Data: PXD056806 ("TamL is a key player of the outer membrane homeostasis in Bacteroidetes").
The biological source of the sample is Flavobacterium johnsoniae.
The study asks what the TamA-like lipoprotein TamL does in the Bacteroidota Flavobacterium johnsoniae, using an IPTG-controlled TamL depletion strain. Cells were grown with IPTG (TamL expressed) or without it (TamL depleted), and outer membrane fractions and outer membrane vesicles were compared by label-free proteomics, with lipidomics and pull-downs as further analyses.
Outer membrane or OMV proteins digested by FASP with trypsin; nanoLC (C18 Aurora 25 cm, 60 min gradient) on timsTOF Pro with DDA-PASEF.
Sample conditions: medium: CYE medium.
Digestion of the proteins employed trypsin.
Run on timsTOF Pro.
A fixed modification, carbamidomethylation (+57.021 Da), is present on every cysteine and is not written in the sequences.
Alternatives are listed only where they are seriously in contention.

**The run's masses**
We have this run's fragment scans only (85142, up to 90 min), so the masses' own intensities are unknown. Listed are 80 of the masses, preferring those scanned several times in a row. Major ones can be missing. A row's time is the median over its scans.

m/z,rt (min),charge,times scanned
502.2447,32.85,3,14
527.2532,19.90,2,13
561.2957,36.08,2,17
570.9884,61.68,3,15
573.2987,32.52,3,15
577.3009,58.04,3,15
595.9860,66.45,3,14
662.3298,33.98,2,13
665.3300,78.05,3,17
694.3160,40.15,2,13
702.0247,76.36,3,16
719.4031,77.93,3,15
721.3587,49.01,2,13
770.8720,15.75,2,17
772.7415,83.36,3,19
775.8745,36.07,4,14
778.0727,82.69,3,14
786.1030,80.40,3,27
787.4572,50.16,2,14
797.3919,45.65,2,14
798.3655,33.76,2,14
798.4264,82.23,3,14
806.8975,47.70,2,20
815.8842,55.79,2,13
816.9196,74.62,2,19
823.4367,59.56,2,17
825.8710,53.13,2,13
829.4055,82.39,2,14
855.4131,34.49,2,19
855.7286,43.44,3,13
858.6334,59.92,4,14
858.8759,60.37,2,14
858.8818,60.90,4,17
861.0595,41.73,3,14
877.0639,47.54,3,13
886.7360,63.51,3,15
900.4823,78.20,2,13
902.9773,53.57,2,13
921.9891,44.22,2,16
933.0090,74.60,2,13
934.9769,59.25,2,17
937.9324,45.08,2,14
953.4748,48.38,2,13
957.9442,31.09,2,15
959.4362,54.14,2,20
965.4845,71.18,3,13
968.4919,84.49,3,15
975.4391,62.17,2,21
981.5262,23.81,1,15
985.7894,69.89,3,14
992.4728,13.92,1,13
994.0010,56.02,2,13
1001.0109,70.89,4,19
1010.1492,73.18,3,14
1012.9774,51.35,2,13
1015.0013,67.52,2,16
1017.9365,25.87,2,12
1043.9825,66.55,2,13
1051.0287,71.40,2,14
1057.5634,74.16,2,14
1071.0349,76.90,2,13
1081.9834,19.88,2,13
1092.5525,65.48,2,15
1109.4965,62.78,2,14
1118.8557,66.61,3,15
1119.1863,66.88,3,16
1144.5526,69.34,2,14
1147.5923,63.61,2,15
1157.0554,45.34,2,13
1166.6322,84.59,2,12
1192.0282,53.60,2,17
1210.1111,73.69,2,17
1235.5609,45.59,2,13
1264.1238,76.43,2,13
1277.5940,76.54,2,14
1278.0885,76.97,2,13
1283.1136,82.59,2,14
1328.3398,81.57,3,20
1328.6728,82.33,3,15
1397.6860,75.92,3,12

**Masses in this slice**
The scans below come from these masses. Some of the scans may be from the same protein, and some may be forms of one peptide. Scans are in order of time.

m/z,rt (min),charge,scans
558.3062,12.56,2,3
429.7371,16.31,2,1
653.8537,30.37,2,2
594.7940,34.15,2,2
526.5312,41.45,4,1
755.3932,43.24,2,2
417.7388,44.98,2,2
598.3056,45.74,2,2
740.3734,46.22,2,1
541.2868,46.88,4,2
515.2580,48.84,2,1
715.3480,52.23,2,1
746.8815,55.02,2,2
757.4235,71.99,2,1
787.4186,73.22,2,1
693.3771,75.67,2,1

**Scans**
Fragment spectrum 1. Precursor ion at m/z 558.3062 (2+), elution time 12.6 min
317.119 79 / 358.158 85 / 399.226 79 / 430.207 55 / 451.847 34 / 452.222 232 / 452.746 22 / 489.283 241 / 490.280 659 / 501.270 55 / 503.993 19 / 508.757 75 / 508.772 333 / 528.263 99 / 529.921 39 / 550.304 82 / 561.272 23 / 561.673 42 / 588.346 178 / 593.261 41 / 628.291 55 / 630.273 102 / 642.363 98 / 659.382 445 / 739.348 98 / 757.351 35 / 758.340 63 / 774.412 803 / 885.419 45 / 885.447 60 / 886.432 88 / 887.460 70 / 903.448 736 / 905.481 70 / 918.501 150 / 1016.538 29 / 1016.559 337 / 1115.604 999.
Peak assignments:
internal IED: 358.158
y4: 489.283
y9^2: 508.772
b5: 528.263
y5: 588.346
y6-17: 642.363
y6: 659.382
y7: 774.412
y8-18: 885.447
y8-17: 886.432
y8: 903.448
y9: 1016.538
p: 1115.604
Best hit: VIEDAVGREK - high, 99%
From: Aminopeptidase N (Fjoh_1551, A5FJN6)

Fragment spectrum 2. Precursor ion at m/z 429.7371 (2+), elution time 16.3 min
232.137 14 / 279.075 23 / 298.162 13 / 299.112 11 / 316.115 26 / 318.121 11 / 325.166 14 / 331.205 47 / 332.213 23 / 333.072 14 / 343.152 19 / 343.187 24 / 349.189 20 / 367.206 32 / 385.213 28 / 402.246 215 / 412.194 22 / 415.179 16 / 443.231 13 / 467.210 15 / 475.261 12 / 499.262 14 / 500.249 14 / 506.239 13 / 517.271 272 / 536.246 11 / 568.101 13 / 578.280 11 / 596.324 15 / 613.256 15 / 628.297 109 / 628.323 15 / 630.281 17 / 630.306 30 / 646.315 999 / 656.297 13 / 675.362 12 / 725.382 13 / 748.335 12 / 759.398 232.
Against scan 1, this peptide measures about 257.14 Da lighter. Moved by the same mass: scan 1's y4 to 232.137 (y2 here), y5 to 331.205 (y3 here), y6 to 402.246 (y4 here), y7 to 517.271 (y5 here), y8 to 646.315 (y6 here).
Peak assignments:
y2: 232.137
internal EDA: 316.115
y3: 331.205
y4-17: 385.213
y4: 402.246
internal EDAV: 415.179
y5-18: 499.262
y5-17: 500.249
y5: 517.271
y6-18: 628.297
y6: 646.315
y7: 759.398
Best hit: VIEDAVGR - high, 99%
From: Aminopeptidase N (Fjoh_1551, A5FJN6)

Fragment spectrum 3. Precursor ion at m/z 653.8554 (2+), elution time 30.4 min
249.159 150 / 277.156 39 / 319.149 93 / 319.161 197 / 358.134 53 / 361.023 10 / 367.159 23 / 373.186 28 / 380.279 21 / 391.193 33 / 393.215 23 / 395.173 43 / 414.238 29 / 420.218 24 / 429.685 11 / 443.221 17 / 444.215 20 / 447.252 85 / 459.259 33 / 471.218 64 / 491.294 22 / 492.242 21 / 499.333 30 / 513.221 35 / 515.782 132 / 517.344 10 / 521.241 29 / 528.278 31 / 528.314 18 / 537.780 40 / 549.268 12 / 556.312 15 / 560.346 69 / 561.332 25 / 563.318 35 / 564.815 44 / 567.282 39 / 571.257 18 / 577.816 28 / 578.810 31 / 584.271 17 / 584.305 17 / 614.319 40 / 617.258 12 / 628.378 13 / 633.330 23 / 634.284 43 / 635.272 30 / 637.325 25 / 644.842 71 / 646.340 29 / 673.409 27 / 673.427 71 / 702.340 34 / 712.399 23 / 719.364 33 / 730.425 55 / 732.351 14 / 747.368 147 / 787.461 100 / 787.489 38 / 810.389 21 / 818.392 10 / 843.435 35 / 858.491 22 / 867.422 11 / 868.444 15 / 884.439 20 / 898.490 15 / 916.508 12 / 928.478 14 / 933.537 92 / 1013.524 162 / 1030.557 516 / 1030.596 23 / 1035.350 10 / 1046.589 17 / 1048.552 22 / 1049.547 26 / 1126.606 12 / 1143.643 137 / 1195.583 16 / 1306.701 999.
Peak assignments:
a2: 249.159
b2: 277.156
y3: 319.161
internal NEN: 358.134
b3-18: 373.186
b3: 391.193
internal IKGD: 414.238
y4: 447.252
internal INEN: 471.218
y9^2: 515.782
y5: 560.346
y10-18^2: 563.318
b5-17: 617.258
b5: 634.284
p-18^2: 644.842
y6: 673.427
b6: 747.368
y7: 787.461
b7-17: 843.435
y8-18: 898.490
y8: 916.508
y9-17: 1013.524
y9: 1030.557
y10-17: 1126.606
y10: 1143.643
p: 1306.701
Best hit: YINENLIKGDK - high, 99%
From: Aminopeptidase N (Fjoh_1551, A5FJN6)

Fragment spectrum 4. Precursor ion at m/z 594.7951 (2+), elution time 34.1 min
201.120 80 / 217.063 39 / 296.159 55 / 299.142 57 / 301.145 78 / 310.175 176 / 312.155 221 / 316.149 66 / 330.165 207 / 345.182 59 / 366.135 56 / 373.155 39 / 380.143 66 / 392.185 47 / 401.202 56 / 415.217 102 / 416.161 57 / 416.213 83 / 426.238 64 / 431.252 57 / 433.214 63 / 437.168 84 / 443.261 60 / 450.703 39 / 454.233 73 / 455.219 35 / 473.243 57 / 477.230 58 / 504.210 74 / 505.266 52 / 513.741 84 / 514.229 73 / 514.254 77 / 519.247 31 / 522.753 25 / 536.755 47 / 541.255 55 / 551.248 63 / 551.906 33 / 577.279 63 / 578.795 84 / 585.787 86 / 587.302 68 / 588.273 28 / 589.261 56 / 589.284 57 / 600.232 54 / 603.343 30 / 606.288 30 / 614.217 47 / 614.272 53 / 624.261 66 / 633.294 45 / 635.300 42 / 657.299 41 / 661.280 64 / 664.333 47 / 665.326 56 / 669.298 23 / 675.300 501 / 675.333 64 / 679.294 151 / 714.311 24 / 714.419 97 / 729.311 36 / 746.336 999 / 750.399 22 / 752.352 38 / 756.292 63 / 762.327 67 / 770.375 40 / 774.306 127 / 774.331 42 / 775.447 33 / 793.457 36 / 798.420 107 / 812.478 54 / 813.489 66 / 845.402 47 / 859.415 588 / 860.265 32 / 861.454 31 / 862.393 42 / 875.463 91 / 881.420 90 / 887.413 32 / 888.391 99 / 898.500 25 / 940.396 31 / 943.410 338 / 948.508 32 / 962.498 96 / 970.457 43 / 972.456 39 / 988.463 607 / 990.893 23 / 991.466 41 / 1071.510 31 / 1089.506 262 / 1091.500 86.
Peak assignments:
b2: 201.120
y2: 310.175
b3-18: 312.155
b3: 330.165
internal ELAS: 401.202
internal TELA: 415.217
internal ASDY: 437.168
y3: 473.243
y9-17^2: 536.755
p-18^2: 585.787
y4: 588.273
y5-18: 657.299
y5: 675.300
y6-17: 729.311
y6: 746.336
y7: 859.415
y8-18: 970.457
y8: 988.463
y9-18: 1071.510
y9: 1089.506
Best hit: VTELASDYYK - high, 99%
From: Cytochrome c peroxidase (SAMN05444388_102589, A0A1M6WM85)

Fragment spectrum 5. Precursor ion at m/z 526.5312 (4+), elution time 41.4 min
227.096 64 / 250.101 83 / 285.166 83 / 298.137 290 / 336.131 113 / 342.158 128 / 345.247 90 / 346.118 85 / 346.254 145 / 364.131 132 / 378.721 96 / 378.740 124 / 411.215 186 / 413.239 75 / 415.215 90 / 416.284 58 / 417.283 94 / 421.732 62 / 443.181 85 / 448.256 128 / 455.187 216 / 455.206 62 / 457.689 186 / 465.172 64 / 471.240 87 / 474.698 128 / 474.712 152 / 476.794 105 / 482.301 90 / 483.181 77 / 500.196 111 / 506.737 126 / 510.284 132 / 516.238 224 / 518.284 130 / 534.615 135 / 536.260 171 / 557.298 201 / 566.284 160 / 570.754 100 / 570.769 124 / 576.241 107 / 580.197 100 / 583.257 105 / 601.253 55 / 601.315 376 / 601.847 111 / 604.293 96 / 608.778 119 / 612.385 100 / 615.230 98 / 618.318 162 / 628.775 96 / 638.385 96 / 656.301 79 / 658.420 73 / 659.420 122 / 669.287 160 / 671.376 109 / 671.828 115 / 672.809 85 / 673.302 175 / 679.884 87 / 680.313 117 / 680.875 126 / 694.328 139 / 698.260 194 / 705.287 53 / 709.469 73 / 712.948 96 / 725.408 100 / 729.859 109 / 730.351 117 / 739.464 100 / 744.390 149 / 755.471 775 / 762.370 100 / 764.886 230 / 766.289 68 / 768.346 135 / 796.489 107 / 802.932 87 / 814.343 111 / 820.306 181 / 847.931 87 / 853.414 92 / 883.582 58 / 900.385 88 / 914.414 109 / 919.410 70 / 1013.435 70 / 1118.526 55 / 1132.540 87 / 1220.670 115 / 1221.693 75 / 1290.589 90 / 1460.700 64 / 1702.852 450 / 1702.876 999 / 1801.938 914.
Peak assignments:
y3: 345.247
internal ELAV: 413.239
y4: 416.284
y9-18^2: 476.794
internal TDEH: 483.181
y14^3: 534.615
y16^3: 601.315
y11-18^2: 601.847
y6: 658.420
y7: 755.471
y11: 1220.670
y15: 1702.876
y16: 1801.938
Best hit: TTVVTDEHSYSKPELAVVK - fairly high, 90%
From: Aminopeptidase N (Fjoh_1551, A5FJN6)

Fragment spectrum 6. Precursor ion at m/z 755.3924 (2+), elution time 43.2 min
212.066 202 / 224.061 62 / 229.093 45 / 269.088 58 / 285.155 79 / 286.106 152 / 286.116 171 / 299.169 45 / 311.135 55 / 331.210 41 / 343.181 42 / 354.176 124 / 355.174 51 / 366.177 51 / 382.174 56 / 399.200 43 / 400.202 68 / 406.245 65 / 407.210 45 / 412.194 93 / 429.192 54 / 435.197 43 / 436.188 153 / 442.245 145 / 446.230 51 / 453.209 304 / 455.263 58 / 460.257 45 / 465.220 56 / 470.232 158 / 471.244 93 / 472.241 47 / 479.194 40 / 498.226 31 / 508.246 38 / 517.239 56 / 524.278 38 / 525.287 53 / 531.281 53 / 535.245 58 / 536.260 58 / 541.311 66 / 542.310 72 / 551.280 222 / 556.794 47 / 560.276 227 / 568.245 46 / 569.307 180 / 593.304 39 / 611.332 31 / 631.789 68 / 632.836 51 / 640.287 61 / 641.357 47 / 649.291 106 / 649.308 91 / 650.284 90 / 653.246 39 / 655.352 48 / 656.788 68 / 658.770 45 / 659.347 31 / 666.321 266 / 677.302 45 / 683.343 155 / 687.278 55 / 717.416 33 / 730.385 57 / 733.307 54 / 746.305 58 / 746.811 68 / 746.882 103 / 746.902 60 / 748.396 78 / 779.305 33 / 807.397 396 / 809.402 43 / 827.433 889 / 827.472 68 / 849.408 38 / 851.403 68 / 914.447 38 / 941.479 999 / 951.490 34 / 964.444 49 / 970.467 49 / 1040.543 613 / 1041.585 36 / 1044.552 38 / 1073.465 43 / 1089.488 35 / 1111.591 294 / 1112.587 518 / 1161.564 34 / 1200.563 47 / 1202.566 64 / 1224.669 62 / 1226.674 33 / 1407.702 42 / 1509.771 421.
Peak assignments:
b2-17: 212.066
b2: 229.093
b3-17: 269.088
internal NGL: 285.155
b3: 286.116
y3: 331.210
b4-17: 382.174
b4: 399.200
y4: 446.230
b5-17: 453.209
b5: 470.232
y9^2: 471.244
a6: 541.311
y5: 560.276
b6: 569.307
y13-17^2: 632.836
y13^2: 641.357
a7: 655.352
y6: 659.347
b7-17: 666.321
b7: 683.343
y7: 730.385
p-17^2: 746.882
y8: 827.433
y9: 941.479
y10: 1040.543
y11: 1111.591
b12-18: 1161.564
y12: 1224.669
p: 1509.771
Best hit: NNGLAVNPAVNDVGR - high, 99%
From: Cytochrome c peroxidase (SAMN05444388_102589, A0A1M6WM85)

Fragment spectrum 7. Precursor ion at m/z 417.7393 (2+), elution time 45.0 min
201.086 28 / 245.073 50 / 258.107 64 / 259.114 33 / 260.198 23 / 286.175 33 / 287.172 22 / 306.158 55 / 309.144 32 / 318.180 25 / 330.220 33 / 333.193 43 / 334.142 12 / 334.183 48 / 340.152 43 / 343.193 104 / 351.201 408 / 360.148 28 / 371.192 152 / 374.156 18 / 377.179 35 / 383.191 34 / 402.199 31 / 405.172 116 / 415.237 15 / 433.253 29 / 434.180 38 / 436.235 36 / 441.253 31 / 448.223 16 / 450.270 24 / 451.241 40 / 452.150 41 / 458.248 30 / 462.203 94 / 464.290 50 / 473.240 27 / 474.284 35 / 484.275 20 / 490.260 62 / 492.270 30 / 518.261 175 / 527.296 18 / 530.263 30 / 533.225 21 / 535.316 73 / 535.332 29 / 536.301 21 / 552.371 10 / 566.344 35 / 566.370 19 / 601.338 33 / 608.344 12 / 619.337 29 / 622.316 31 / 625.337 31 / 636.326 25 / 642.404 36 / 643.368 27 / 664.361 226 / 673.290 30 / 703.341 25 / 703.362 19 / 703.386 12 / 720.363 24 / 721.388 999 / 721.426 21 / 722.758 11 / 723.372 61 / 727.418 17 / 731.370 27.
Peak assignments:
internal EA: 201.086
internal GEA: 258.107
internal IFG: 318.180
y3-18: 333.193
y3-17: 334.183
y3: 351.201
b4: 371.192
y4: 464.290
b5: 484.275
y5: 535.332
y6: 664.361
y7-18: 703.386
y7: 721.388
Best hit: IGEAIFGK - high, 99%
From: Aminopeptidase N (Fjoh_1551, A5FJN6)

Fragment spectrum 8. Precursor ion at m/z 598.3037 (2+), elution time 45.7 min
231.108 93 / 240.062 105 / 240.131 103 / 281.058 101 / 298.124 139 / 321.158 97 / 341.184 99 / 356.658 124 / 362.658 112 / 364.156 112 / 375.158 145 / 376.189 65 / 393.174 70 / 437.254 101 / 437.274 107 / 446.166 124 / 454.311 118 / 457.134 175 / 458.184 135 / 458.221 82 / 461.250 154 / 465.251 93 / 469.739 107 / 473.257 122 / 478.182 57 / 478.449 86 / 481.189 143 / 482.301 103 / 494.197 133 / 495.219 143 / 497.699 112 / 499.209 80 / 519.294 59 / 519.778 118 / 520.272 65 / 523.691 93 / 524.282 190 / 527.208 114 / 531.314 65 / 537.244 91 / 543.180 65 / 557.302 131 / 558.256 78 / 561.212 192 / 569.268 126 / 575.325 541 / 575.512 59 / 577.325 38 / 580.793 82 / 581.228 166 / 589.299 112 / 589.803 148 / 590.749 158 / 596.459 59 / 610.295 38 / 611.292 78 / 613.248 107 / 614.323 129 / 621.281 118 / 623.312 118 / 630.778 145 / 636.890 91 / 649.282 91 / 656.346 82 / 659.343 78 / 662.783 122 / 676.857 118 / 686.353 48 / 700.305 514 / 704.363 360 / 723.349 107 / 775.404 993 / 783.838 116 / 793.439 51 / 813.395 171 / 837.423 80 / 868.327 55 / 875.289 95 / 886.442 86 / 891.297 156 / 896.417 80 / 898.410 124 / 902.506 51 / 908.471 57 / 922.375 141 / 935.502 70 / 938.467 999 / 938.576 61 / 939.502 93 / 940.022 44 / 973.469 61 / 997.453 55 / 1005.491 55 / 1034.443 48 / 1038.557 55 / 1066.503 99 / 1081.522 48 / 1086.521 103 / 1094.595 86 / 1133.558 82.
Peak assignments:
b3-18: 240.131
y4-17: 461.250
y8^2: 469.739
y5-18: 557.302
y5: 575.325
p-18^2: 589.299
p-17^2: 589.803
b6: 621.281
y6-18: 686.353
y6: 704.363
y7: 775.404
y8: 938.467
Best hit: TGVYAEPSMLK - fairly high, 90%
From: Aminopeptidase N (Fjoh_1551, A5FJN6)

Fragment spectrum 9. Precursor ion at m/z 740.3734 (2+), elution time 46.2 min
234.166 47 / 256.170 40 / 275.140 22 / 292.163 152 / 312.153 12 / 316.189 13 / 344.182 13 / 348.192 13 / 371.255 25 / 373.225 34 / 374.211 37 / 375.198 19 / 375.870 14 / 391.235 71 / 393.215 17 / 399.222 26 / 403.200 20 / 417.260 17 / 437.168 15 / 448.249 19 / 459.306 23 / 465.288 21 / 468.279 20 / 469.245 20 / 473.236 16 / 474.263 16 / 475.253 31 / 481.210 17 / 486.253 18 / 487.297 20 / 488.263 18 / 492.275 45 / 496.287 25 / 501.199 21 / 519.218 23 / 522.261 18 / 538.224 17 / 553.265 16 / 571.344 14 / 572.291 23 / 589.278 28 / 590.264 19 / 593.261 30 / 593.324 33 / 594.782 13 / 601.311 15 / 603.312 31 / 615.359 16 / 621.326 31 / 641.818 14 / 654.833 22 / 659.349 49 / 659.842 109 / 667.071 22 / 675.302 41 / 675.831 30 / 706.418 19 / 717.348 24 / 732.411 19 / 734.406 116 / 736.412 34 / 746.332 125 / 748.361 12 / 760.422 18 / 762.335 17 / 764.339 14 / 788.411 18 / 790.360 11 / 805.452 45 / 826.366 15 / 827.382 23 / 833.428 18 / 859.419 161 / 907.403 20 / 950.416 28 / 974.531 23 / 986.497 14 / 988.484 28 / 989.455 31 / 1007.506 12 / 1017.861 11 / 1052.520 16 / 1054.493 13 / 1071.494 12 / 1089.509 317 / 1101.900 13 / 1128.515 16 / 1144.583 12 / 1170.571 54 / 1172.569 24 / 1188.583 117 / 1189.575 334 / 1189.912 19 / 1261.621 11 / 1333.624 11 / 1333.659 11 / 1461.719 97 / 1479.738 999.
Relative to scan 4, the neutral mass is about 291.16 Da heavier. Shared peaks include scan 4's y3, y5, y6, y7 and y9. Moved by the same mass: that scan's b2 to 492.275 (b4 here), b3 to 621.326 (b5 here).
Peak assignments:
b2-17: 275.140
b2: 292.163
internal TEL: 344.182
b3-18: 373.225
b3-17: 374.211
b3: 391.235
internal ASDY: 437.168
y3: 473.236
b4-18: 474.263
b4-17: 475.253
b4: 492.275
y10^2: 594.782
b5-18: 603.312
b5: 621.326
y5: 675.302
b6: 734.406
y6: 746.332
b7-17: 788.411
b7: 805.452
y7: 859.419
b9: 1007.506
y9-18: 1071.494
y9: 1089.509
b10: 1170.571
y10: 1188.583
b11: 1333.624
p: 1479.738
Best hit: YKVTELASDYYK - high, 99%
From: Cytochrome c peroxidase (SAMN05444388_102589, A0A1M6WM85)

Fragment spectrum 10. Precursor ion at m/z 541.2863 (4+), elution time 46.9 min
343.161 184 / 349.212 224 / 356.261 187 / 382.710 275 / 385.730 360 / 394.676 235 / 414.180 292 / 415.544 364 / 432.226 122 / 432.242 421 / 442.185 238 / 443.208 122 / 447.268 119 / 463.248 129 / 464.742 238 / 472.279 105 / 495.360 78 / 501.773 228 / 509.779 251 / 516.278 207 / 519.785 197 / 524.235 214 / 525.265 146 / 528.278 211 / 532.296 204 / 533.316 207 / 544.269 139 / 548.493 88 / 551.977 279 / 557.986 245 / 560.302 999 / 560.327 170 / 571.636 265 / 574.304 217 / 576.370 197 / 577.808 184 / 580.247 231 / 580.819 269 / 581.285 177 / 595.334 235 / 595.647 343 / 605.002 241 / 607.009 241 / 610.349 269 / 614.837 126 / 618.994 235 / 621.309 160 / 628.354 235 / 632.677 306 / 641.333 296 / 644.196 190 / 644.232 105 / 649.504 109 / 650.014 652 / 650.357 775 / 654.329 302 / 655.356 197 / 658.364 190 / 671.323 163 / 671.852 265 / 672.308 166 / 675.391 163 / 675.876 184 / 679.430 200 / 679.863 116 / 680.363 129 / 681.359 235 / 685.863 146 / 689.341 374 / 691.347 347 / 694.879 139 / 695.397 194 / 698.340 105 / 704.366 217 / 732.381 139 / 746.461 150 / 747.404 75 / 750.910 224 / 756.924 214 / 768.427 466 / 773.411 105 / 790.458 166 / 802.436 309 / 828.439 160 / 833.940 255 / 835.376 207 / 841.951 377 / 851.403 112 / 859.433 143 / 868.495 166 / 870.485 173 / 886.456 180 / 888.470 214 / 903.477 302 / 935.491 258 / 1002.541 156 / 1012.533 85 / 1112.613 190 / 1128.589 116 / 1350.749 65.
Peak assignments:
y3: 349.212
internal EFH: 414.180
internal PLHV: 447.268
y4: 463.248
y9^2: 501.773
y15^3: 557.986
y5: 560.302
y16^3: 607.009
y17^3: 650.014
y6-18: 671.323
b12-18^2: 671.852
y6-17: 672.308
y6: 689.341
y7: 802.436
y8-17: 886.456
y8: 903.477
y9: 1002.541
Best hit: DVEFHGKPLHVTIEPNTTK - high, 99%
From: Aminopeptidase N (Fjoh_1551, A5FJN6)

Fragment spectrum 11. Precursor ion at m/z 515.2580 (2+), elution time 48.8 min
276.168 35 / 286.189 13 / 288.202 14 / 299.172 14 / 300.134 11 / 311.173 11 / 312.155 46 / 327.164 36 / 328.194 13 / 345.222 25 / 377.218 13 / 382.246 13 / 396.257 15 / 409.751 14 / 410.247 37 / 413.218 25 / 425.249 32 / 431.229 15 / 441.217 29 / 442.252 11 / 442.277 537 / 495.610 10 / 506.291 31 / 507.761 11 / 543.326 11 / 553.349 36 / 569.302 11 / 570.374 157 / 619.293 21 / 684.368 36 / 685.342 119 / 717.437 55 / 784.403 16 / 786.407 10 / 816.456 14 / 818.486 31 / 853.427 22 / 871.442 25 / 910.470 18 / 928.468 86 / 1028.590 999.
Peak assignments:
b4-18: 327.164
y5: 685.342
y6: 784.403
y7-18: 853.427
y7: 871.442
y8-18: 910.470
y8: 928.468
Best hit: TGSVMMLYK - fairly high, 90%
From: Aminopeptidase N (Fjoh_1551, A5FJN6)

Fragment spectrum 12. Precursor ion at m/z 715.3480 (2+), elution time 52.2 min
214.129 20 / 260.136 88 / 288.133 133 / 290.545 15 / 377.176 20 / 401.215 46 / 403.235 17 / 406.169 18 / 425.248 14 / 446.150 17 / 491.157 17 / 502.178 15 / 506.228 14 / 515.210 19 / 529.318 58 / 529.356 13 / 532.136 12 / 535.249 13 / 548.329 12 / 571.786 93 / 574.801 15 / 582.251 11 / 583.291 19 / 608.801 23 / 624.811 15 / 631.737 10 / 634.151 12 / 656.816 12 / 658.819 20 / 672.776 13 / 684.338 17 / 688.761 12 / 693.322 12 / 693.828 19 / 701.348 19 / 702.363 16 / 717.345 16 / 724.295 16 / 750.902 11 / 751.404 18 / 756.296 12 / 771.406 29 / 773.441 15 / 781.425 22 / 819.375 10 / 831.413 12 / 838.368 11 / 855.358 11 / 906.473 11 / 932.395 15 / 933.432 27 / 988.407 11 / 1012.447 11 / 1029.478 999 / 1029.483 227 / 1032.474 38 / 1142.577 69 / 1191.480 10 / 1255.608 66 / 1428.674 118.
Peak assignments:
a2: 260.136
b2: 288.133
b3: 401.215
y4-17: 425.248
internal CQDS: 491.157
y9-18^2: 506.228
y5: 529.318
y10^2: 571.786
b8: 988.407
y9-17: 1012.447
y9: 1029.478
y10: 1142.577
Best hit: TWIPCQDSPGIR - fairly high, 90%
From: Aminopeptidase N (Fjoh_1551, A5FJN6)

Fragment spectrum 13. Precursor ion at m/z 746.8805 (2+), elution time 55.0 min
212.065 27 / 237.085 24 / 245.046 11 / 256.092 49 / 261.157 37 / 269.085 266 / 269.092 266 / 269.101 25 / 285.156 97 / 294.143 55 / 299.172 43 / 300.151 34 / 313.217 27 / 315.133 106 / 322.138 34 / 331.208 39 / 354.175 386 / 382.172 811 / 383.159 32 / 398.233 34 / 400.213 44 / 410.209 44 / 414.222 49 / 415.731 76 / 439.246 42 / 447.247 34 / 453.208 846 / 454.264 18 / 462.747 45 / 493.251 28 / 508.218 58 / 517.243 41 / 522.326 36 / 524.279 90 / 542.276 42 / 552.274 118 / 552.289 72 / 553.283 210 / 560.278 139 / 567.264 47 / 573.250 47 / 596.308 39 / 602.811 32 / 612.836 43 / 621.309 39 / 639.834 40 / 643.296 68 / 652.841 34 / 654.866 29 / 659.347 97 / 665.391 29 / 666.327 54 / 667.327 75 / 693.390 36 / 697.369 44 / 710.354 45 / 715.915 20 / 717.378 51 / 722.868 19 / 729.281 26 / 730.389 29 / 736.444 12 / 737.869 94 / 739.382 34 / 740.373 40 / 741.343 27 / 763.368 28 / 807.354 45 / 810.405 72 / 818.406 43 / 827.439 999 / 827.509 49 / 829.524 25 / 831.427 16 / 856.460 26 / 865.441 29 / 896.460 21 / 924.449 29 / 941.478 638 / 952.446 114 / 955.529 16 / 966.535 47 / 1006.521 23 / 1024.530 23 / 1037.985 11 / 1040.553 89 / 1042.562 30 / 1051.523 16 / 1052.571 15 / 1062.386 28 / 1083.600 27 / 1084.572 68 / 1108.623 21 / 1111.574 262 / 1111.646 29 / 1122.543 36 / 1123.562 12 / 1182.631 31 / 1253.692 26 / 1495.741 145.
Peak assignments:
b2: 212.065
b3: 269.085
internal NGL: 285.156
y3: 331.208
a4: 354.175
b4: 382.172
y8^2: 414.222
b5: 453.208
a6: 524.279
y5-18: 542.276
b6: 552.274
y5: 560.278
y12^2: 612.836
y6: 659.347
b7: 666.327
y7: 730.389
p-18^2: 737.869
b8: 763.368
y8-17: 810.405
y8: 827.439
y9-17: 924.449
y9: 941.478
y10: 1040.553
y11: 1111.574
Best hit: N[Ammonia-loss]NGLAVNPAVNDVGR - very low, 35% / NN[Ammonia-loss]GLAVNPAVNDVGR - very low, 35%
From: Cytochrome c peroxidase (SAMN05444388_102589, A0A1M6WM85), if the peptide is right

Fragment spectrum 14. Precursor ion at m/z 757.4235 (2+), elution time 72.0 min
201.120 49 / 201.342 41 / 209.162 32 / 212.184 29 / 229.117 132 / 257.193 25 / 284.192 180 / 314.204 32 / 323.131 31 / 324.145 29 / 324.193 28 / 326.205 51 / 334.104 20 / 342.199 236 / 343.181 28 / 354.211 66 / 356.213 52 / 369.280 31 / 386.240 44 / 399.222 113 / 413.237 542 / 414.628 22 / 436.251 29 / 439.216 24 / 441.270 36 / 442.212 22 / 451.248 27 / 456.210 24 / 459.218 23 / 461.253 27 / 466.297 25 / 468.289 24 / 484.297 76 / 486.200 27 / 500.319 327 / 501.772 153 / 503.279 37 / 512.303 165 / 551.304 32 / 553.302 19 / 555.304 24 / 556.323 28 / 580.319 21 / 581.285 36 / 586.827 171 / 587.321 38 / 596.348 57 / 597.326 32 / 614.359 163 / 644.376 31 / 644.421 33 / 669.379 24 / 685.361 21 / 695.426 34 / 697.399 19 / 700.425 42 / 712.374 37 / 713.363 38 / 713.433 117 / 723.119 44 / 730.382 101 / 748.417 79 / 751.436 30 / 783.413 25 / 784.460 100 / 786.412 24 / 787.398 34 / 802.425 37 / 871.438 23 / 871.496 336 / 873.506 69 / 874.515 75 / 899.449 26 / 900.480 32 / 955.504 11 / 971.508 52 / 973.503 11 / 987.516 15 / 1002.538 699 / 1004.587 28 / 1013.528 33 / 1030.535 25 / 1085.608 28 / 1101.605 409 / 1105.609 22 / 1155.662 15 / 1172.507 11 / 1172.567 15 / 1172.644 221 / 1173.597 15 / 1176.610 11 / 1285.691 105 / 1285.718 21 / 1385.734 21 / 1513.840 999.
Peak assignments:
a2: 201.120
b2: 229.117
a3: 314.204
b3-18: 324.193
b3: 342.199
internal PQK: 354.211
y3-17: 386.240
b4: 413.237
y8^2: 436.251
y4: 500.319
y9^2: 501.772
b5: 512.303
y10^2: 551.304
y11^2: 586.827
y5-17: 597.326
y5: 614.359
b7-18: 712.374
y6: 713.433
b7: 730.382
p-18^2: 748.417
b8-18: 783.413
y7: 784.460
y8: 871.496
b9: 900.480
y9: 1002.538
y10: 1101.605
y11: 1172.644
y12: 1285.718
p: 1513.840
Best hit: DLLAVMSAVNPQKK - high, 99%
From: Aminopeptidase N (Fjoh_1551, A5FJN6)

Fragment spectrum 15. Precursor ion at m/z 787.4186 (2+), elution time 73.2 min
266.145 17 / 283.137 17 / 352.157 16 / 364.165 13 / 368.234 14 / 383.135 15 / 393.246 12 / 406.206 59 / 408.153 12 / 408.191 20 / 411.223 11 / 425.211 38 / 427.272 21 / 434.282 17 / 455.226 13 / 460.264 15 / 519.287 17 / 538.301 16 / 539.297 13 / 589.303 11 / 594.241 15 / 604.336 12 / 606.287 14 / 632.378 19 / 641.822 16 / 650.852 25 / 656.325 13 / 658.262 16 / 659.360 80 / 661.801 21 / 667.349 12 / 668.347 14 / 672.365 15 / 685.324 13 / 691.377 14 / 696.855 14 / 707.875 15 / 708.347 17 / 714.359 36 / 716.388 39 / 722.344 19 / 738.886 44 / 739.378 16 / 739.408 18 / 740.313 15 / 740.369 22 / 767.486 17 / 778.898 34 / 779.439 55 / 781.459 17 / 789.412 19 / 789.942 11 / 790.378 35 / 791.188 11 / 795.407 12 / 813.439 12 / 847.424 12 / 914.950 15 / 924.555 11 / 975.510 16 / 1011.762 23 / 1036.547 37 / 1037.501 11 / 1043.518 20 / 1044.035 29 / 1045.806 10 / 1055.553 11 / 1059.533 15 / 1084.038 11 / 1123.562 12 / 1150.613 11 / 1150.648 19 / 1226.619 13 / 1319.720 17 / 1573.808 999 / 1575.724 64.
Peak assignments:
y4: 406.206
b5-17: 408.191
internal PAIE: 411.223
b5: 425.211
y5: 519.287
b6: 538.301
y6: 632.378
y12-17^2: 650.852
y12^2: 659.360
b7: 667.349
y13-17^2: 707.875
y13^2: 716.388
p-17^2: 778.898
y7: 779.439
b8: 795.407
y9: 1036.547
b10: 1055.553
b11-18: 1150.613
Best hit: AANPAIEQFLIGSSR - high, 99%
From: Aminopeptidase N (Fjoh_1551, A5FJN6)

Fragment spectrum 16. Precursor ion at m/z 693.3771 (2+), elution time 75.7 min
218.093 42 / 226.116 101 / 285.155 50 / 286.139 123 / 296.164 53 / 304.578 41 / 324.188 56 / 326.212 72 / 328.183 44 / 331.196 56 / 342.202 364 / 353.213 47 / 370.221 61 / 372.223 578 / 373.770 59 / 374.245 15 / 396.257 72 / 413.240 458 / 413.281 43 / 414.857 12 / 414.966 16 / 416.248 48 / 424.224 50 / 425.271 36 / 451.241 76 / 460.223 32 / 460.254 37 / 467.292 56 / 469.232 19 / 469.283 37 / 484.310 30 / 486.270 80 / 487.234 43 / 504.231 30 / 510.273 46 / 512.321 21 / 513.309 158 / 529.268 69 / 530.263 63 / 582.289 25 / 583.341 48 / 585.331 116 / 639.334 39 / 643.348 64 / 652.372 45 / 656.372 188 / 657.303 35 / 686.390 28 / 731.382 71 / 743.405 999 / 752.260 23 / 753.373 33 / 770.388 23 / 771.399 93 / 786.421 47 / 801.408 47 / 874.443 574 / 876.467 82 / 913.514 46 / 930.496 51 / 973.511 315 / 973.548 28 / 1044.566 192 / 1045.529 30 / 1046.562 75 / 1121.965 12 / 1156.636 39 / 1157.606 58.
Compared with scan 14, the neutral mass is about 128.09 Da lighter. Recurring here: scan 14's b3 and b4. Shifted by that mass: that scan's y4 to 372.223 (y3 here), y5 to 486.270 (y4 here), y6 to 585.331 (y5 here), y7 to 656.372 (y6 here), y8 to 743.405 (y7 here).
Peak assignments:
internal PQ: 226.116
internal AVN: 285.155
b3-18: 324.188
b3: 342.202
y3: 372.223
b4: 413.240
y4: 486.270
y5: 585.331
b6: 643.348
y6: 656.372
y7: 743.405
y8: 874.443
y9: 973.511
Best hit: DLLAVMSAVNPQK - high, 99%
From: Aminopeptidase N (Fjoh_1551, A5FJN6)

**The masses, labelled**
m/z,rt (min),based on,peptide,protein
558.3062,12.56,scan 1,VIEDAVGREK,Aminopeptidase N (A5FJN6)
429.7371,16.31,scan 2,VIEDAVGR,Aminopeptidase N (A5FJN6)
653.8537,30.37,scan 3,YINENLIKGDK,Aminopeptidase N (A5FJN6)
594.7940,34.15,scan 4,VTELASDYYK,Cytochrome c peroxidase (A0A1M6WM85)
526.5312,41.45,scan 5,TTVVTDEHSYSKPELAVVK,Aminopeptidase N (A5FJN6)
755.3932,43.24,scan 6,NNGLAVNPAVNDVGR,Cytochrome c peroxidase (A0A1M6WM85)
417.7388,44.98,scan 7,IGEAIFGK,Aminopeptidase N (A5FJN6)
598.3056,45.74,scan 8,TGVYAEPSMLK,Aminopeptidase N (A5FJN6)
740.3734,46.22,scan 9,YKVTELASDYYK,Cytochrome c peroxidase (A0A1M6WM85)
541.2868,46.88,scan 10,DVEFHGKPLHVTIEPNTTK,Aminopeptidase N (A5FJN6)
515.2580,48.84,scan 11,TGSVMMLYK,Aminopeptidase N (A5FJN6)
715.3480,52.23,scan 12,TWIPCQDSPGIR,Aminopeptidase N (A5FJN6)
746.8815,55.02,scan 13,N[Ammonia-loss]NGLAVNPAVNDVGR (only a guess),"Cytochrome c peroxidase (A0A1M6WM85), if the peptide is right"
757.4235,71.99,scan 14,DLLAVMSAVNPQKK,Aminopeptidase N (A5FJN6)
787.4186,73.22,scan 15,AANPAIEQFLIGSSR,Aminopeptidase N (A5FJN6)
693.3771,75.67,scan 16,DLLAVMSAVNPQK,Aminopeptidase N (A5FJN6)

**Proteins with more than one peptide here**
- Scans 1, 2, 3, 5, 7, 8, 10, 11, 12, 14, 15 and 16: 12 peptides of Aminopeptidase N (Fjoh_1551, A5FJN6). These scans cover residues 25-43, 103-121, 162-173, 185-198, 233-243, 343-350, 407-416, 441-451 and 556-579 of its 615 residues.
- Scans 4, 6 and 9: 3 peptides of Cytochrome c peroxidase (SAMN05444388_102589, A0A1M6WM85). These scans cover residues 237-263 of its 347 residues. Scan 13 may belong here too.